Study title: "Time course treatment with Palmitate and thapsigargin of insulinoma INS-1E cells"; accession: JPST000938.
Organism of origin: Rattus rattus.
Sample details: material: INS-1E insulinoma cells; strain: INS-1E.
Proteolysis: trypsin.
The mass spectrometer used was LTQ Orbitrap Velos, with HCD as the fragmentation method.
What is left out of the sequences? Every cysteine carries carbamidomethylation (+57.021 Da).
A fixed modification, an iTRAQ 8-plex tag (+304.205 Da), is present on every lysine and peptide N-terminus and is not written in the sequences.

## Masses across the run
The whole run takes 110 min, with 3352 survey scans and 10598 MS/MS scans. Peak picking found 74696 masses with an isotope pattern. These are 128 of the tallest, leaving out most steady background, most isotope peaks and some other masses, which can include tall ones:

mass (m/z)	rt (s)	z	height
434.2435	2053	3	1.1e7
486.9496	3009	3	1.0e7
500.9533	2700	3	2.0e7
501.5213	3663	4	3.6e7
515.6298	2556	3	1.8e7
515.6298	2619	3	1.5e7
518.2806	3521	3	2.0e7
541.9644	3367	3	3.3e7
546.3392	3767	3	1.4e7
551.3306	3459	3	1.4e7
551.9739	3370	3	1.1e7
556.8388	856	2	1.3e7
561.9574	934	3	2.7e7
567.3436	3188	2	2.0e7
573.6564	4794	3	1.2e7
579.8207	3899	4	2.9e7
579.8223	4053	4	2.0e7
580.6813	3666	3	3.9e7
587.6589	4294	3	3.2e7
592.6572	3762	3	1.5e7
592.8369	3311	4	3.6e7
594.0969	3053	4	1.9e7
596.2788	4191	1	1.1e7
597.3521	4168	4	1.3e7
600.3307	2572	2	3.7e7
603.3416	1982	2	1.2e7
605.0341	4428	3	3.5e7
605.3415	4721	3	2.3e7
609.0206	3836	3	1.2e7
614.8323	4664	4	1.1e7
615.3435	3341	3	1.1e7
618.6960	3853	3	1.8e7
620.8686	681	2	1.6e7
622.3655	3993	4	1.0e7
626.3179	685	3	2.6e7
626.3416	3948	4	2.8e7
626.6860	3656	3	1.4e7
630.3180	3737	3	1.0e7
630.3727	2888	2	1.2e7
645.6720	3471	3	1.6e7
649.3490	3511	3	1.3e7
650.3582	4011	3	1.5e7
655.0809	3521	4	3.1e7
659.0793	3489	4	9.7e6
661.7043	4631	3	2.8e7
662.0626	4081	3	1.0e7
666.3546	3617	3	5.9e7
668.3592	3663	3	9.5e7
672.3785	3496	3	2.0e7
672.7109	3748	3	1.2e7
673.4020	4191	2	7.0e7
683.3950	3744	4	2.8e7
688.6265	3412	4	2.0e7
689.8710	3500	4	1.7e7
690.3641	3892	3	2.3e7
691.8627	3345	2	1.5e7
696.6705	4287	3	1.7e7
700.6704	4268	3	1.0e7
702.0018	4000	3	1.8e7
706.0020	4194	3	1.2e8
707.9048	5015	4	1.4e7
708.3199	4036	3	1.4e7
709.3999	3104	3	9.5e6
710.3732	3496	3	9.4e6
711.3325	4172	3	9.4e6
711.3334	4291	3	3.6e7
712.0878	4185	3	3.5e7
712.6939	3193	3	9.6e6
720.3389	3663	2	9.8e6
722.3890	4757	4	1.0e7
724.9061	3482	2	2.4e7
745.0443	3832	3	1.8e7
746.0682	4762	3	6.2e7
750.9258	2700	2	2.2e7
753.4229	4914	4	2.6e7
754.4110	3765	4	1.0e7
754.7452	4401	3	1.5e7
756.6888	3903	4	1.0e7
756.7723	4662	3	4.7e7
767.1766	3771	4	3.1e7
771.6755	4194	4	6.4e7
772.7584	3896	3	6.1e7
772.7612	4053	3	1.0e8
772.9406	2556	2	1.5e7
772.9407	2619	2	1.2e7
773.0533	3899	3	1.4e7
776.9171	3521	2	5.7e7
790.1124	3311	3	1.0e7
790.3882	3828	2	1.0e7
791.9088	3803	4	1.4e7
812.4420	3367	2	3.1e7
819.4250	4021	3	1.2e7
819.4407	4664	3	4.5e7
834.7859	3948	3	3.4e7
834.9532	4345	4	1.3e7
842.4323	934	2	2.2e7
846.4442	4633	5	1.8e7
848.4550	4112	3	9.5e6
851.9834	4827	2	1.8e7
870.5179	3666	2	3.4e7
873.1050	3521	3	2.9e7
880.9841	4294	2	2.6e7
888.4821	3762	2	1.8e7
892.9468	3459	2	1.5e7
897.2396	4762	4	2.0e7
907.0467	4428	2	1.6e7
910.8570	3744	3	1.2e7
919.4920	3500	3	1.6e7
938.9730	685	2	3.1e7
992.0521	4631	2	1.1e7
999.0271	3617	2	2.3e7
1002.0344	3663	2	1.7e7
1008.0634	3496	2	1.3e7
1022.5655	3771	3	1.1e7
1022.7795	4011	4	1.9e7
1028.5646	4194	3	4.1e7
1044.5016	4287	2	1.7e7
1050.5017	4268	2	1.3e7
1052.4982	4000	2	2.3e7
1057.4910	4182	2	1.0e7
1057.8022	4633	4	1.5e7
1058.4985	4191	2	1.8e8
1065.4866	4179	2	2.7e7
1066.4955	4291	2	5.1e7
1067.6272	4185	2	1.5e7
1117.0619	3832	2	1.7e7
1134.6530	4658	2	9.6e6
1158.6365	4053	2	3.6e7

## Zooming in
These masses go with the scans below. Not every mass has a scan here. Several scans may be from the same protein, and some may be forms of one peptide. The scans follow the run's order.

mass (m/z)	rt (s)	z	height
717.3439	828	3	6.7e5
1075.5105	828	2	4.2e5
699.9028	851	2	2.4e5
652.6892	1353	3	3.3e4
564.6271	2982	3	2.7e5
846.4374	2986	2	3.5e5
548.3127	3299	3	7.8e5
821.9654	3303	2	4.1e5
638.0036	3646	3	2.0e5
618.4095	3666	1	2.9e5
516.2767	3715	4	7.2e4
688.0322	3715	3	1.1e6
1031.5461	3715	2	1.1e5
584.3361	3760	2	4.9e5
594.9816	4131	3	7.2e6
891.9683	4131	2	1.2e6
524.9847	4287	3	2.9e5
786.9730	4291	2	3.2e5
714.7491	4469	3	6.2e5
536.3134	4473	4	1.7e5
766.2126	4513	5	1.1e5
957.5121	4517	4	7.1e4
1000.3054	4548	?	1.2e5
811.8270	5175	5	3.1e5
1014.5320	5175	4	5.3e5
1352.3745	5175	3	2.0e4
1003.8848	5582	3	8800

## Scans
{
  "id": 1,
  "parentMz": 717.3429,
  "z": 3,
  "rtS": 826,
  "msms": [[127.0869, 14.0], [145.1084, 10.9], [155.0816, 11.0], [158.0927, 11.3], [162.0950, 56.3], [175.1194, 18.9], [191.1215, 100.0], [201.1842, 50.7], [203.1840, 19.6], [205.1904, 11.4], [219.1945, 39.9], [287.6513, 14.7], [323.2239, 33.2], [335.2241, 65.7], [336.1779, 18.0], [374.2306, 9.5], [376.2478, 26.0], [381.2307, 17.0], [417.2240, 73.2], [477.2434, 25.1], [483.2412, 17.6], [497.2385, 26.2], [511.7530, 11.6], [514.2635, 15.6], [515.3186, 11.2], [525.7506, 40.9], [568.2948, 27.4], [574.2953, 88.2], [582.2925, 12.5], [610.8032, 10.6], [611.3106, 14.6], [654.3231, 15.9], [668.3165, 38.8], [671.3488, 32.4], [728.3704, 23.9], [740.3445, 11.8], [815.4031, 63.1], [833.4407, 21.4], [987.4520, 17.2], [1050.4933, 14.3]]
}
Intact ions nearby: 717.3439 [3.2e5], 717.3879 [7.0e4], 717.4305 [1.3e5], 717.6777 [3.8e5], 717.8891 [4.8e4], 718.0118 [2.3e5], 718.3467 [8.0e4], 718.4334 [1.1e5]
What each peak is: 127.0869 internal GP-CO, 155.0816 internal GP, 158.0927 y1-NH3, 175.1194 y1, 287.6513 y6(2+), 336.1779 y7(2+), 376.2478 b1, 417.2240 b5(2+), 477.2434 y5, 497.2385 b6(2+), 515.3186 b2-NH3, 525.7506 b7(2+), 574.2953 y6, 582.2925 b8(2+), 610.8032 b9(2+), 611.3106 b9(2+) iso1, 654.3231 y7-NH3, 668.3165 b10(2+), 671.3488 y7, 728.3704 y8, 740.3445 b12(2+), 815.4031 y9, 833.4407 b5, 987.4520 y11, 1050.4933 b7
Interpretation: AREGDCGLGDSGPPGTSGR, probability 99%

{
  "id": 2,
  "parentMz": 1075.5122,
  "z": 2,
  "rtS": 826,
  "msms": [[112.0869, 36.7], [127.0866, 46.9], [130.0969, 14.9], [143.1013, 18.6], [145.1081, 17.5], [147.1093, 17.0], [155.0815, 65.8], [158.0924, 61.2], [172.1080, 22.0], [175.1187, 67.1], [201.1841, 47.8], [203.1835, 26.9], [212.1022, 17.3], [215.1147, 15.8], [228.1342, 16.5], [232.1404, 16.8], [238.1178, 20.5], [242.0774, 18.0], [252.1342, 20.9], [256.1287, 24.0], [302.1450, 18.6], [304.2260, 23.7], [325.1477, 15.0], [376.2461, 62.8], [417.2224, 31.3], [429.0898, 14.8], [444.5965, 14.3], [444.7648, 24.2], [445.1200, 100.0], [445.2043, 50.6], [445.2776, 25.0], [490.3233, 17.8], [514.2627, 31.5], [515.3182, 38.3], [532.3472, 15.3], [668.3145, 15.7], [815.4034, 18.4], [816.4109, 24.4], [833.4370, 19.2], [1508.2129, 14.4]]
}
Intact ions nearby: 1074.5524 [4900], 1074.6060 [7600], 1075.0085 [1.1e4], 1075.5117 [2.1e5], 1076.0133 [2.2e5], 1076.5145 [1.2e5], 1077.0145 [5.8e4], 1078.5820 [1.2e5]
Same neutral mass as scan 1, at another charge and at about the same time. The peaks in common include that scan's b1, b5, b10(2+), y1 and y9.
What each peak is: 112.0869 immonium R-NH3, 158.0924 y1-NH3, 175.1187 y1, 215.1147 y2-NH3, 228.1342 internal GLG, 232.1404 y2, 238.1178 internal PGT-H2O, 252.1342 internal GPP, 256.1287 internal PGT, 302.1450 y3-NH3, 376.2461 b1, 515.3182 b2-NH3, 532.3472 b2, 668.3145 b10(2+), 815.4034 y9, 816.4109 b5-NH3, 833.4370 b5
Interpretation: AREGDCGLGDSGPPGTSGR, probability 90%

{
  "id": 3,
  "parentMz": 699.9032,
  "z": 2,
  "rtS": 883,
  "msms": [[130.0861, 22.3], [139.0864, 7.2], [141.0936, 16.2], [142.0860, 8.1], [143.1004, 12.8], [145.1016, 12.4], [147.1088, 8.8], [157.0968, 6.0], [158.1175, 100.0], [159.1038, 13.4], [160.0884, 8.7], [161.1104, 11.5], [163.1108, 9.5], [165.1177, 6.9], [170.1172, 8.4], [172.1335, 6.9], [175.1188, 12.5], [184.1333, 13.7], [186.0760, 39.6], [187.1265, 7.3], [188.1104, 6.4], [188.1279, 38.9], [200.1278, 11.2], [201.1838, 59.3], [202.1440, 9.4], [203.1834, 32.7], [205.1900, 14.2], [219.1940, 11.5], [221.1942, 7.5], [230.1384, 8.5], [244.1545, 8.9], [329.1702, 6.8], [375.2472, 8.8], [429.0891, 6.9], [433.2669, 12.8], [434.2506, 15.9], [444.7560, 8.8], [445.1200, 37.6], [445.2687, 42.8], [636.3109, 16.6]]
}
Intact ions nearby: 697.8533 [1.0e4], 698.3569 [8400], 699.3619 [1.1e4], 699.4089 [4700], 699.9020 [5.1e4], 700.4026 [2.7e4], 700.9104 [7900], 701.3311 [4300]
What each peak is: 434.2506 b1, 636.3109 b3
Interpretation: ESDQLAK, probability 65%

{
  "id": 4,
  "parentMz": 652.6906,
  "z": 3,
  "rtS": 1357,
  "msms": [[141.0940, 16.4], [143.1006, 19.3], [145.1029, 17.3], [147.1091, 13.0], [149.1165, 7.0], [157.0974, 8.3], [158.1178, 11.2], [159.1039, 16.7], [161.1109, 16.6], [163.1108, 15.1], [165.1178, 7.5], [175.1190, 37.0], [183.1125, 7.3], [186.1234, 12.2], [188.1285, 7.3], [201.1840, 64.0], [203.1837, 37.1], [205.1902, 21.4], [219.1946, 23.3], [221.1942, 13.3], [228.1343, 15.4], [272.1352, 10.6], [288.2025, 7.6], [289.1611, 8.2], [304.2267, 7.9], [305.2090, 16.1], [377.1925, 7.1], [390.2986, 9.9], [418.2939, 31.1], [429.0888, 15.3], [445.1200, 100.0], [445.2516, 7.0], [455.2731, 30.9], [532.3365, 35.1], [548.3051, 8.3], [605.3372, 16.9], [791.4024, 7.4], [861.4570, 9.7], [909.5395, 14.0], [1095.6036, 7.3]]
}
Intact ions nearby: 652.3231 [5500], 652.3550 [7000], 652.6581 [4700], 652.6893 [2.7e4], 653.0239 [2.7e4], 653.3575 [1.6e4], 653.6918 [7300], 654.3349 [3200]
What each peak is: 175.1190 y1, 272.1352 y2-NH3, 289.1611 y2, 305.2090 tag ion, 390.2986 a1, 418.2939 b1, 455.2731 y5(2+), 532.3365 b2, 548.3051 y7(2+), 861.4570 b5, 909.5395 y5, 1095.6036 y7
Interpretation: LNVDDADSTKNR, probability 99%

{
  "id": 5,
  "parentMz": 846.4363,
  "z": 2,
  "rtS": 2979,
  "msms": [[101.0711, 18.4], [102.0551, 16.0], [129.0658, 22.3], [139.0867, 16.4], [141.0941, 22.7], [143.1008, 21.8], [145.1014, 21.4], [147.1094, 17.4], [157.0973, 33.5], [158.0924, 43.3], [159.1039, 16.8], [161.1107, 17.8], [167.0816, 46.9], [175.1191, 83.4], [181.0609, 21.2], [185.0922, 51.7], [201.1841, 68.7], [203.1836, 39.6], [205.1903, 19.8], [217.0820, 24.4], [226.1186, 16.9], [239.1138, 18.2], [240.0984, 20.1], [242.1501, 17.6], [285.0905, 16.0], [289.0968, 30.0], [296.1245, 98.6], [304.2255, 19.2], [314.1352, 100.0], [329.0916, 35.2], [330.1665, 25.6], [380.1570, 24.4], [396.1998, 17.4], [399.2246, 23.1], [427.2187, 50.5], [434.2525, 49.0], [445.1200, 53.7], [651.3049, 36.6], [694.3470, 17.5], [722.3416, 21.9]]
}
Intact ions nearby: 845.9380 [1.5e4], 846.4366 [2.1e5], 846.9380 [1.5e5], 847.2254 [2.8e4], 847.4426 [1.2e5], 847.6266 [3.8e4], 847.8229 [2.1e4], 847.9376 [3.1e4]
What each peak is: 101.0711 immonium Q, 102.0551 immonium E, 158.0924 y1-NH3, 175.1191 y1, 434.2525 b1, 651.3049 b3, 694.3470 a4, 722.3416 b4
Interpretation: ECGAPSELLQQR, probability 90%

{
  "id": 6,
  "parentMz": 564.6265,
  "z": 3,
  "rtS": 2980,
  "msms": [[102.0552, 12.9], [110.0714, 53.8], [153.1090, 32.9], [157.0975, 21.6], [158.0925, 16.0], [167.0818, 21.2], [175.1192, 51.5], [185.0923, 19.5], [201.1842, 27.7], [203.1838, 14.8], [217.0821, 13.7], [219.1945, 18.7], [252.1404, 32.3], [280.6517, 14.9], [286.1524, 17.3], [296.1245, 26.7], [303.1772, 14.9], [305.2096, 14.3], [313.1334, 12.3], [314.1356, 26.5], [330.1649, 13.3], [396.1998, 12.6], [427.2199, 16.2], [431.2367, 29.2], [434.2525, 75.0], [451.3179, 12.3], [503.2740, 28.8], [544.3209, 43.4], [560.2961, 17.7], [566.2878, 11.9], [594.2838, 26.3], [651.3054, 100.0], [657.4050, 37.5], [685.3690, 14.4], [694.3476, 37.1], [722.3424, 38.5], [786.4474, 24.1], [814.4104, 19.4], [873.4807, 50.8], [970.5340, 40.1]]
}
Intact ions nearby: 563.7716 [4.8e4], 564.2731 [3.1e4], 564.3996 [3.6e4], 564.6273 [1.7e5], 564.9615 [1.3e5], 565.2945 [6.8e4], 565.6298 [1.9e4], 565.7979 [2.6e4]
The same neutral mass as scan 5, in a different charge state and at about the same time. Recurring here: scan 5's b1, b3, b4 and y1.
What each peak is: 102.0552 immonium E, 157.0975 internal PS-CO, 158.0925 y1-NH3, 167.0818 internal PS-H2O, 175.1192 y1, 185.0923 internal PS, 217.0821 internal SE, 286.1524 y2-NH3, 296.1245 internal PSE-H2O, 303.1772 y2, 305.2096 tag ion, 314.1356 internal PSE, 330.1649 internal SEL, 427.2199 internal PSEL, 431.2367 y3, 434.2525 b1, 544.3209 y4, 566.2878 a2, 594.2838 b2, 651.3054 b3, 657.4050 y5, 694.3476 a4, 722.3424 b4, 786.4474 y6, 873.4807 y7, 970.5340 y8
Interpretation: ECGAPSELLQQR, probability 99%

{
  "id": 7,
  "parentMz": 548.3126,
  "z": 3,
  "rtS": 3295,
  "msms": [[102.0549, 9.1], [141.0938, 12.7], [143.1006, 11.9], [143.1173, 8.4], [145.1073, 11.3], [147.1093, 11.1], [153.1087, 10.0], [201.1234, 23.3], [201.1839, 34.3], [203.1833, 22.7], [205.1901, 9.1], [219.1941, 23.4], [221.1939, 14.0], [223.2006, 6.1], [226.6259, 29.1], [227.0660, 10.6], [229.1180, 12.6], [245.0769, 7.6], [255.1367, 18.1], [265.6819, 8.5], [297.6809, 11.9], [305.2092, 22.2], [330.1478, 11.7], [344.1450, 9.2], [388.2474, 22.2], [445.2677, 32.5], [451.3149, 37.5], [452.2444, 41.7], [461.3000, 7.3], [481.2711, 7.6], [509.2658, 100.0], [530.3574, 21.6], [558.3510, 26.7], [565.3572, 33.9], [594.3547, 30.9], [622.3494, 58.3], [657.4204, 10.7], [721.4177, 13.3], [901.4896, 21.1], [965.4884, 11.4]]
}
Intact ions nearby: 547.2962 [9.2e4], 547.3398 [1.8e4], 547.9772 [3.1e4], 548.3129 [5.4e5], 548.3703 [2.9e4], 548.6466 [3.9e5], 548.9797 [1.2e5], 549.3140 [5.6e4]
What each peak is: 102.0549 immonium E, 201.1234 internal VE-CO, 227.0660 internal ED-H2O, 229.1180 internal VE, 245.0769 internal ED, 305.2092 tag ion, 344.1450 internal VED, 445.2677 b2-CH4SO, 451.3149 y1, 452.2444 b1, 481.2711 a2, 509.2658 b2, 558.3510 b3-CH4SO, 565.3572 y2, 594.3547 a3, 622.3494 b3, 657.4204 b4-CH4SO, 721.4177 b4, 901.4896 b6-CH4SO, 965.4884 b6
Interpretation: M[+15.9949]GLVEDLNK, probability 99%

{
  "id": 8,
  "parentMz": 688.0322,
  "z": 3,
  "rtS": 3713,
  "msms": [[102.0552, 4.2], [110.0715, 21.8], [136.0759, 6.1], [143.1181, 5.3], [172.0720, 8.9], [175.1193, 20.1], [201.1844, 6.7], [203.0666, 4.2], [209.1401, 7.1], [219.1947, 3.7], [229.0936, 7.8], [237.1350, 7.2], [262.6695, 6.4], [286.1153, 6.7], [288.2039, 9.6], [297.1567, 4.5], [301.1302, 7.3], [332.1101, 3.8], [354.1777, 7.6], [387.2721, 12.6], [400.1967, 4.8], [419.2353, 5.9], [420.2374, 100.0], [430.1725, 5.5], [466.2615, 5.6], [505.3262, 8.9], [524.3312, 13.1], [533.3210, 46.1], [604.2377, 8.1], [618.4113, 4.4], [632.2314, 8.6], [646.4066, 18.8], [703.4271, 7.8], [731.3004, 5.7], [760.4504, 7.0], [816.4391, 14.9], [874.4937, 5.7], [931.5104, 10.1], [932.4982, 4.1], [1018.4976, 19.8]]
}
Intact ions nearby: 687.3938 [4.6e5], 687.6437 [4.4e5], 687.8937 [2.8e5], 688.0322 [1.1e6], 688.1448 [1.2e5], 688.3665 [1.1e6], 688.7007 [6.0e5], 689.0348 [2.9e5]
What each peak is: 102.0552 immonium E, 110.0715 immonium H, 136.0759 immonium Y, 172.0720 internal GN, 175.1193 y1, 203.0666 internal SD, 209.1401 internal HV-CO, 229.0936 internal GGN, 237.1350 internal HV, 262.6695 y4(2+), 286.1153 internal GGNG, 288.2039 y2, 301.1302 internal YH, 332.1101 internal SDE, 387.2721 y3, 400.1967 internal YHV, 420.2374 b1, 430.1725 internal EYH, 505.3262 a2, 524.3312 y4, 533.3210 b2, 618.4113 a3, 646.4066 b3, 703.4271 b4, 760.4504 b5, 816.4391 y6, 874.4937 b6, 931.5104 b7, 932.4982 b7 iso1, 1018.4976 y8
Interpretation: DILGGNGISDEYHVIR, probability 99%

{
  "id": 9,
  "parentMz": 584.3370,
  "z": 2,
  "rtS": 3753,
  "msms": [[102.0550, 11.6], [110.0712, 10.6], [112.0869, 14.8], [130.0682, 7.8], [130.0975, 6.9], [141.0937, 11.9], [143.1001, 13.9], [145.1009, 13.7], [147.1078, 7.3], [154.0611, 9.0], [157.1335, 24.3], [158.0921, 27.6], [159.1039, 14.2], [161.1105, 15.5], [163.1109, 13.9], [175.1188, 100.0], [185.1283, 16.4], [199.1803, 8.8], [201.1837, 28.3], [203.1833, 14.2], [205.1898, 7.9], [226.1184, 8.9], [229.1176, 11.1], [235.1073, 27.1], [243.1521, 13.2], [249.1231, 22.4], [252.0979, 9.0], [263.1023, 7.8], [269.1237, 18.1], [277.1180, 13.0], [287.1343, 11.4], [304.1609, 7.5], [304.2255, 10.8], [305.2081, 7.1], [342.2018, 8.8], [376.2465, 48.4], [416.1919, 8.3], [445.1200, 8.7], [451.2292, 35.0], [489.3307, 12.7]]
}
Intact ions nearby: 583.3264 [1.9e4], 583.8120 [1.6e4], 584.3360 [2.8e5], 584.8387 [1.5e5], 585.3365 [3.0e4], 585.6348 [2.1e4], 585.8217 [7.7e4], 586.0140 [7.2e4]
What each peak is: 102.0550 immonium E, 112.0869 immonium R-NH3, 158.0921 y1-NH3, 175.1188 y1, 287.1343 y2-NH3, 304.1609 y2, 305.2081 tag ion, 342.2018 internal LLD, 376.2465 b1, 451.2292 y3, 489.3307 b2
Interpretation: ALLDFER, probability 99%

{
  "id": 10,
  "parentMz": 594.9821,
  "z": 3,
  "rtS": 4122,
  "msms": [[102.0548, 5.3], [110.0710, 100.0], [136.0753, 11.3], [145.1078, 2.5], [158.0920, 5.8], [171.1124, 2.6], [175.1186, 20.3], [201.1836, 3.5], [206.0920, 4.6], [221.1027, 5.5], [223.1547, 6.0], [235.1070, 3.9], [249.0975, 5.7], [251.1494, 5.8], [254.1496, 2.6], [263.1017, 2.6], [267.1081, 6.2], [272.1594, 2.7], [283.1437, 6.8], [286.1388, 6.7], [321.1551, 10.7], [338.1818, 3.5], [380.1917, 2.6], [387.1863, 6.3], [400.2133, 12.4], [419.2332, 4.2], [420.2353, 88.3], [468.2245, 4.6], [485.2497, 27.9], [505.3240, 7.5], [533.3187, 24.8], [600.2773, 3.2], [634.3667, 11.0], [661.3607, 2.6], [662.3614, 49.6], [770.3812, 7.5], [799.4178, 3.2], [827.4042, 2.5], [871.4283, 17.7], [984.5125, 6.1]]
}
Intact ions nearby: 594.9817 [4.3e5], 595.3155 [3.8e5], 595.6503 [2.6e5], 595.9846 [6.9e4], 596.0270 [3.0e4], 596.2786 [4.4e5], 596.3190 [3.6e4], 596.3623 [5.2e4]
What each peak is: 102.0548 immonium E, 110.0710 immonium H, 136.0753 immonium Y, 158.0920 y1-NH3, 171.1124 internal GL, 175.1186 y1, 223.1547 internal HL-CO, 235.1070 internal DF-CO, 249.0975 internal EH-H2O, 251.1494 internal HL, 254.1496 internal LTG-H2O, 263.1017 internal DF, 267.1081 internal EH, 272.1594 internal LTG, 286.1388 internal GLD, 321.1551 y2-NH3, 338.1818 y2, 380.1917 internal IEH, 387.1863 internal TGLD, 400.2133 b4(2+), 420.2353 b1, 468.2245 y3-NH3, 485.2497 y3, 505.3240 a2, 533.3187 b2, 600.2773 y4, 634.3667 a3, 662.3614 b3, 770.3812 y6, 799.4178 b4, 871.4283 y7, 984.5125 y8
Interpretation: DIEHLTGLDFYR, probability 99%

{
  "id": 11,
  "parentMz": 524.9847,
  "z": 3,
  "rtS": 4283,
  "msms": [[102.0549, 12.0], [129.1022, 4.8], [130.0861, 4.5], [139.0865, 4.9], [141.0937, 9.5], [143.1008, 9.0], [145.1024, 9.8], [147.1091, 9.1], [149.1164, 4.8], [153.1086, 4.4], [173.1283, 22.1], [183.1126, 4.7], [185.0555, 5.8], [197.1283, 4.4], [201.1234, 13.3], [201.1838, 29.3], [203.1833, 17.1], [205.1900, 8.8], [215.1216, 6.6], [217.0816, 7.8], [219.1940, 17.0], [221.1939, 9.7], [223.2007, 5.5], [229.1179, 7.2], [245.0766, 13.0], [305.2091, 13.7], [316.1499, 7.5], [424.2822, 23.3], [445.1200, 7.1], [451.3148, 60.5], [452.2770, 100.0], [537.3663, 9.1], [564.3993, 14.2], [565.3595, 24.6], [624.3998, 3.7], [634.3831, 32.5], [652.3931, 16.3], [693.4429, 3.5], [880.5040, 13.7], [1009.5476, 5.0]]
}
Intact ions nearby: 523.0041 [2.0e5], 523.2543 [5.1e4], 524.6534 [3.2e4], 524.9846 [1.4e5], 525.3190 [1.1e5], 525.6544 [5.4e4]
What each peak is: 102.0549 immonium E, 173.1283 internal IS-CO, 183.1126 internal IS-H2O, 201.1234 internal IS, 217.0816 internal DE-CO, 229.1179 internal LD, 245.0766 internal DE, 305.2091 tag ion, 316.1499 internal SLD, 424.2822 a1, 451.3148 y1, 452.2770 b1, 537.3663 a2, 564.3993 y2, 565.3595 b2, 624.3998 a3, 634.3831 b3-H2O, 652.3931 b3, 693.4429 y3, 880.5040 b5, 1009.5476 b6
Interpretation: FISLDELK, probability 99%

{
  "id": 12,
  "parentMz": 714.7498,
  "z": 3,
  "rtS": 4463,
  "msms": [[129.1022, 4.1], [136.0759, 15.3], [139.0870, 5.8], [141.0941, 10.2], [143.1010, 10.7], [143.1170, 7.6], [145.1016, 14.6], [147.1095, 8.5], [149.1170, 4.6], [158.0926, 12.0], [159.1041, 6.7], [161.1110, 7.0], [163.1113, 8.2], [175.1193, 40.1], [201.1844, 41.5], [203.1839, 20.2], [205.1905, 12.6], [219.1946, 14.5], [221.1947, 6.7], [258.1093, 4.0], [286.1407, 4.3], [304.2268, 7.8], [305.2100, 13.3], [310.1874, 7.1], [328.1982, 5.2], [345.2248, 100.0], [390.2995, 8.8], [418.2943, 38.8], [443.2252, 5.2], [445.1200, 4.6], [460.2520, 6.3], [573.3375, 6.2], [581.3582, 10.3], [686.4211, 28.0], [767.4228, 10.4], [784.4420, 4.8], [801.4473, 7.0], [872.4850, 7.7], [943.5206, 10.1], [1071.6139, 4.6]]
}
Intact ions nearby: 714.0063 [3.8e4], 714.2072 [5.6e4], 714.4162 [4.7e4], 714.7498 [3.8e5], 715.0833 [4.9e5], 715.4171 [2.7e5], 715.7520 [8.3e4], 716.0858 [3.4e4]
What each peak is: 136.0759 immonium Y, 158.0926 y1-NH3, 175.1193 y1, 258.1093 internal AAD, 286.1407 internal IDG, 305.2100 tag ion, 328.1982 y3-NH3, 345.2248 y3, 390.2995 a1, 418.2943 b1, 443.2252 y4-NH3, 460.2520 y4, 573.3375 y5, 581.3582 b2, 686.4211 y6, 767.4228 b4, 801.4473 y7, 872.4850 y8, 943.5206 y9, 1071.6139 precursor(2+)
Interpretation: IYADKAADIIDGLR, probability 99%

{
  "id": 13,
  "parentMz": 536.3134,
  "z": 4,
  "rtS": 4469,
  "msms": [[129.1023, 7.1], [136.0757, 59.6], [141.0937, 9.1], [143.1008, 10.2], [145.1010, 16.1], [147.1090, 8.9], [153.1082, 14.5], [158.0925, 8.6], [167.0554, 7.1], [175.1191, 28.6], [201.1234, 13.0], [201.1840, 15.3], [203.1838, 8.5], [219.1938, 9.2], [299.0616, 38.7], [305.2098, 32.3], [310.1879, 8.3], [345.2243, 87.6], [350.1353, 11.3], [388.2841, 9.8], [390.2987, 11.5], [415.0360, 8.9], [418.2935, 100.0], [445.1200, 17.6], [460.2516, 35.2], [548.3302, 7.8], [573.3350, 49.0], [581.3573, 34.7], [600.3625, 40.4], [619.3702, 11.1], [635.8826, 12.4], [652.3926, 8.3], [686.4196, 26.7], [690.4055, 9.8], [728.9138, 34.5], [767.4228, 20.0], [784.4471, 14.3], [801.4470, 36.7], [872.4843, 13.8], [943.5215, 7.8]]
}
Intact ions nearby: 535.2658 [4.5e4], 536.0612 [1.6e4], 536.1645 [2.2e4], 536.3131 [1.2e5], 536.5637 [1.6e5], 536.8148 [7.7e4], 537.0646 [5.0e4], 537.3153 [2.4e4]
The same neutral mass as scan 12, at another charge and at about the same time. Recurring here: scan 12's y1, y3, y4, y5, y6, y7, y8 and y9.
What each peak is: 136.0757 immonium Y, 158.0925 y1-NH3, 175.1191 y1, 305.2098 tag ion, 345.2243 y3, 350.1353 internal YAD, 390.2987 a1, 418.2935 b1, 460.2516 y4, 548.3302 internal DK, 573.3350 y5, 581.3573 b2, 600.3625 b5(2+), 619.3702 internal ADK, 635.8826 b6(2+), 652.3926 b3, 686.4196 y6, 690.4055 internal ADKA, 728.9138 b8(2+), 767.4228 b4, 801.4470 y7, 872.4843 y8, 943.5215 y9
Interpretation: IYADKAADIIDGLR, probability 99%

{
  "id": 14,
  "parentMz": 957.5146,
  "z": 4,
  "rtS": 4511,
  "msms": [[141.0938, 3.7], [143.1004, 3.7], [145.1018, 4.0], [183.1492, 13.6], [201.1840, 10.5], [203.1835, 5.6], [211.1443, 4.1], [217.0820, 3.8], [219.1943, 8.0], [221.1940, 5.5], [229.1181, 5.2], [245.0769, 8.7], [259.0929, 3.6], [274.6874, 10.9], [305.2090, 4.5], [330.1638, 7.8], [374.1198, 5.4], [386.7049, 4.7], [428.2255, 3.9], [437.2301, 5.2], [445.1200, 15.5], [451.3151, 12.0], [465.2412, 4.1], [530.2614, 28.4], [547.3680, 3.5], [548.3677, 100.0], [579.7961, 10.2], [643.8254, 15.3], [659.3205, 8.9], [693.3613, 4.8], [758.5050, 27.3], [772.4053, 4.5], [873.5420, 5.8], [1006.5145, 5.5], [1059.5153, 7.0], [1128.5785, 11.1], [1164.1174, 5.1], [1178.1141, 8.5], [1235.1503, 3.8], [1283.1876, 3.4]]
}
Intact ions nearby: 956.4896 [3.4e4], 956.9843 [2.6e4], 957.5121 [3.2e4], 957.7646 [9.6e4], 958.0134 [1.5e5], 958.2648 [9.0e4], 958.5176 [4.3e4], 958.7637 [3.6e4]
What each peak is: 183.1492 internal PI-CO, 211.1443 internal PI, 217.0820 internal DE-CO, 229.1181 internal ID, 245.0769 internal DE, 259.0929 internal EE, 274.6874 y2(2+), 305.2090 tag ion, 330.1638 b3(2+), 374.1198 internal DEE, 386.7049 b4(2+), 428.2255 b5-H2O(2+), 437.2301 b5(2+), 451.3151 y1, 465.2412 b1, 530.2614 b7(2+), 548.3677 y2, 579.7961 b8(2+), 643.8254 b9(2+), 659.3205 b3, 693.3613 b10(2+), 758.5050 y4, 772.4053 b4, 1006.5145 b15(2+), 1059.5153 b7, 1128.5785 b17(2+), 1178.1141 b18(2+)
Interpretation: CGHLTADVQVFPRPEPFVIDEEIDPIPK, probability 99%

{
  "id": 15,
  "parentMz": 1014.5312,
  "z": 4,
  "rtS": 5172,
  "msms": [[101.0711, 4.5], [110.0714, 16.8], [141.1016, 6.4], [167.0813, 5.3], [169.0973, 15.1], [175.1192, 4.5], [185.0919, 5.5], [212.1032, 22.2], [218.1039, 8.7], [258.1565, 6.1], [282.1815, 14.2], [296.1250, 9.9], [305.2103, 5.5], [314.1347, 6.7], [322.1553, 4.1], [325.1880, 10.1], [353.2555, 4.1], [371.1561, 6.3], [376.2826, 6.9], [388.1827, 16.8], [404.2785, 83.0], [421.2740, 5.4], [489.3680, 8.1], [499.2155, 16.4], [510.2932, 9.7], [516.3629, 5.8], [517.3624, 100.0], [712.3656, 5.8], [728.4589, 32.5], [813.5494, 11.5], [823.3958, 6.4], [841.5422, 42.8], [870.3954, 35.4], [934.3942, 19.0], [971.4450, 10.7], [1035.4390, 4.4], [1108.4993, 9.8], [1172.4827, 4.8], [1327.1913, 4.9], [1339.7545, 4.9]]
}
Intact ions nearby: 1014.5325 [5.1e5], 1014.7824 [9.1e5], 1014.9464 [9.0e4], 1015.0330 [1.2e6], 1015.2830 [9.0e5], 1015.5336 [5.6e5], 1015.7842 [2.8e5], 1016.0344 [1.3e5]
What each peak is: 101.0711 immonium Q, 110.0714 immonium H, 141.1016 internal PA-CO, 167.0813 internal PS-H2O, 169.0973 internal PA, 175.1192 y1, 185.0919 internal PS, 212.1032 internal PN, 258.1565 y2-CH4SO, 282.1815 internal PAL, 296.1250 internal PSE-H2O, 305.2103 tag ion, 314.1347 internal PSE, 322.1553 y2, 325.1880 internal IPN, 371.1561 internal PSEG, 376.2826 a1, 404.2785 b1, 489.3680 a2, 499.2155 internal PSEGQ, 510.2932 internal PALVE, 517.3624 b2, 728.4589 b4, 813.5494 a5, 841.5422 b5, 870.3954 y14-NH3(2+), 934.3942 y7, 971.4450 y8-CH4SO, 1035.4390 y8, 1108.4993 y9-CH4SO, 1172.4827 y9, 1339.7545 b10
Interpretation: VIPNLPSEGQPALVEIHSLETLLQHTPEQEEM[+15.9949]R, probability 90%

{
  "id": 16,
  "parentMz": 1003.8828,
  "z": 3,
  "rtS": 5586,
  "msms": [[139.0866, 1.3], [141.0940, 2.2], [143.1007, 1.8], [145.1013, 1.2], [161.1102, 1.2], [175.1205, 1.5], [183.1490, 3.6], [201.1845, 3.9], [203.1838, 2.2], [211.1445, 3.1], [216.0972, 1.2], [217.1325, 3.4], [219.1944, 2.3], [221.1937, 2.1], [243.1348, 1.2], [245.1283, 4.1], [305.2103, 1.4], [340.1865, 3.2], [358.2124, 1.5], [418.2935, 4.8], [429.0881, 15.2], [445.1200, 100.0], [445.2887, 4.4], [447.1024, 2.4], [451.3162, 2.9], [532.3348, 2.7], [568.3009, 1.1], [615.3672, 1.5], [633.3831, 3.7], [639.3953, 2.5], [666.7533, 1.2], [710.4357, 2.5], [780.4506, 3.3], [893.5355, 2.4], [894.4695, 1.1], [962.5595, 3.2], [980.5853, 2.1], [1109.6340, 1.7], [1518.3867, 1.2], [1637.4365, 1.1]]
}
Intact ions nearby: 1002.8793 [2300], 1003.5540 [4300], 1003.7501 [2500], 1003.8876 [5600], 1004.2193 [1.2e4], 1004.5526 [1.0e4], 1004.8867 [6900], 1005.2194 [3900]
What each peak is: 305.2103 tag ion, 418.2935 b1, 451.3162 y1, 532.3348 b2, 615.3672 b3-H2O, 633.3831 b3, 639.3953 y3, 710.4357 y4, 780.4506 b4, 893.5355 b5, 962.5595 b6-H2O, 1109.6340 b7-H2O
Interpretation: INTFISFPLELDM[+15.9949]TPFLASTK, probability 90%

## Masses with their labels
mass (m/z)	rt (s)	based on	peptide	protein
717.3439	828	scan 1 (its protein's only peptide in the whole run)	AREGDCGLGDSGPPGTSGR	Cpd (rests on one peptide)
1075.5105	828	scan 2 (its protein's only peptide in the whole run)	AREGDCGLGDSGPPGTSGR	Cpd (rests on one peptide)
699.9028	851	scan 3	ESDQLAK (uncertain)	Nup153, if the peptide is right
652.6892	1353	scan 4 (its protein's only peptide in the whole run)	LNVDDADSTKNR	Scg3 (rests on one peptide)
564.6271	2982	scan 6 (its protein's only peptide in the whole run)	ECGAPSELLQQR	Abcc1 (rests on one peptide)
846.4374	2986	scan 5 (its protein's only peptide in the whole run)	ECGAPSELLQQR	Abcc1 (rests on one peptide)
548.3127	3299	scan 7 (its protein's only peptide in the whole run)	M[+15.9949]GLVEDLNK	Nipbl (rests on one peptide)
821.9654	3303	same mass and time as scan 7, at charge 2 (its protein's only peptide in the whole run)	M[+15.9949]GLVEDLNK	Nipbl (rests on one peptide)
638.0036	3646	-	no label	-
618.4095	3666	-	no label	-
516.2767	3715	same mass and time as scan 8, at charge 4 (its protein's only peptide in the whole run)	DILGGNGISDEYHVIR	Gcdh (rests on one peptide)
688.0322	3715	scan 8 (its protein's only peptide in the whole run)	DILGGNGISDEYHVIR	Gcdh (rests on one peptide)
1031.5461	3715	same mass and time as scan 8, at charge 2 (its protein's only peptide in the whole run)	DILGGNGISDEYHVIR	Gcdh (rests on one peptide)
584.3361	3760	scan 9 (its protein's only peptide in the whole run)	ALLDFER	Sgsm3 (rests on one peptide)
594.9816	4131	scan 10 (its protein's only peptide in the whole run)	DIEHLTGLDFYR	Enpp2 (rests on one peptide)
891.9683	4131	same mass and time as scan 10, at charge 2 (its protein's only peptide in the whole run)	DIEHLTGLDFYR	Enpp2 (rests on one peptide)
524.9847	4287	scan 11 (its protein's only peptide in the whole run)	FISLDELK	Thyn1 (rests on one peptide)
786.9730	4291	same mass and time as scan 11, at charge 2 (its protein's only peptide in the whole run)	FISLDELK	Thyn1 (rests on one peptide)
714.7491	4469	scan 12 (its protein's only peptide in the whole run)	IYADKAADIIDGLR	Sin3a (rests on one peptide)
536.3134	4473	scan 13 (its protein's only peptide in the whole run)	IYADKAADIIDGLR	Sin3a (rests on one peptide)
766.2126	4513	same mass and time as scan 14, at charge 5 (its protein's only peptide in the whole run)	CGHLTADVQVFPRPEPFVIDEEIDPIPK	Ints14 (rests on one peptide)
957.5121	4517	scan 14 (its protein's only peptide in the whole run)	CGHLTADVQVFPRPEPFVIDEEIDPIPK	Ints14 (rests on one peptide)
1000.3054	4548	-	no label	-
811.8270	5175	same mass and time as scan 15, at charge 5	VIPNLPSEGQPALVEIHSLETLLQHTPEQEEM[+15.9949]R	Sec16a
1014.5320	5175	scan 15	VIPNLPSEGQPALVEIHSLETLLQHTPEQEEM[+15.9949]R	Sec16a
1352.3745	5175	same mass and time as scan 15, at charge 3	VIPNLPSEGQPALVEIHSLETLLQHTPEQEEM[+15.9949]R	Sec16a
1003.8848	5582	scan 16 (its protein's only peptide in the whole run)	INTFISFPLELDM[+15.9949]TPFLASTK	Usp51 (rests on one peptide)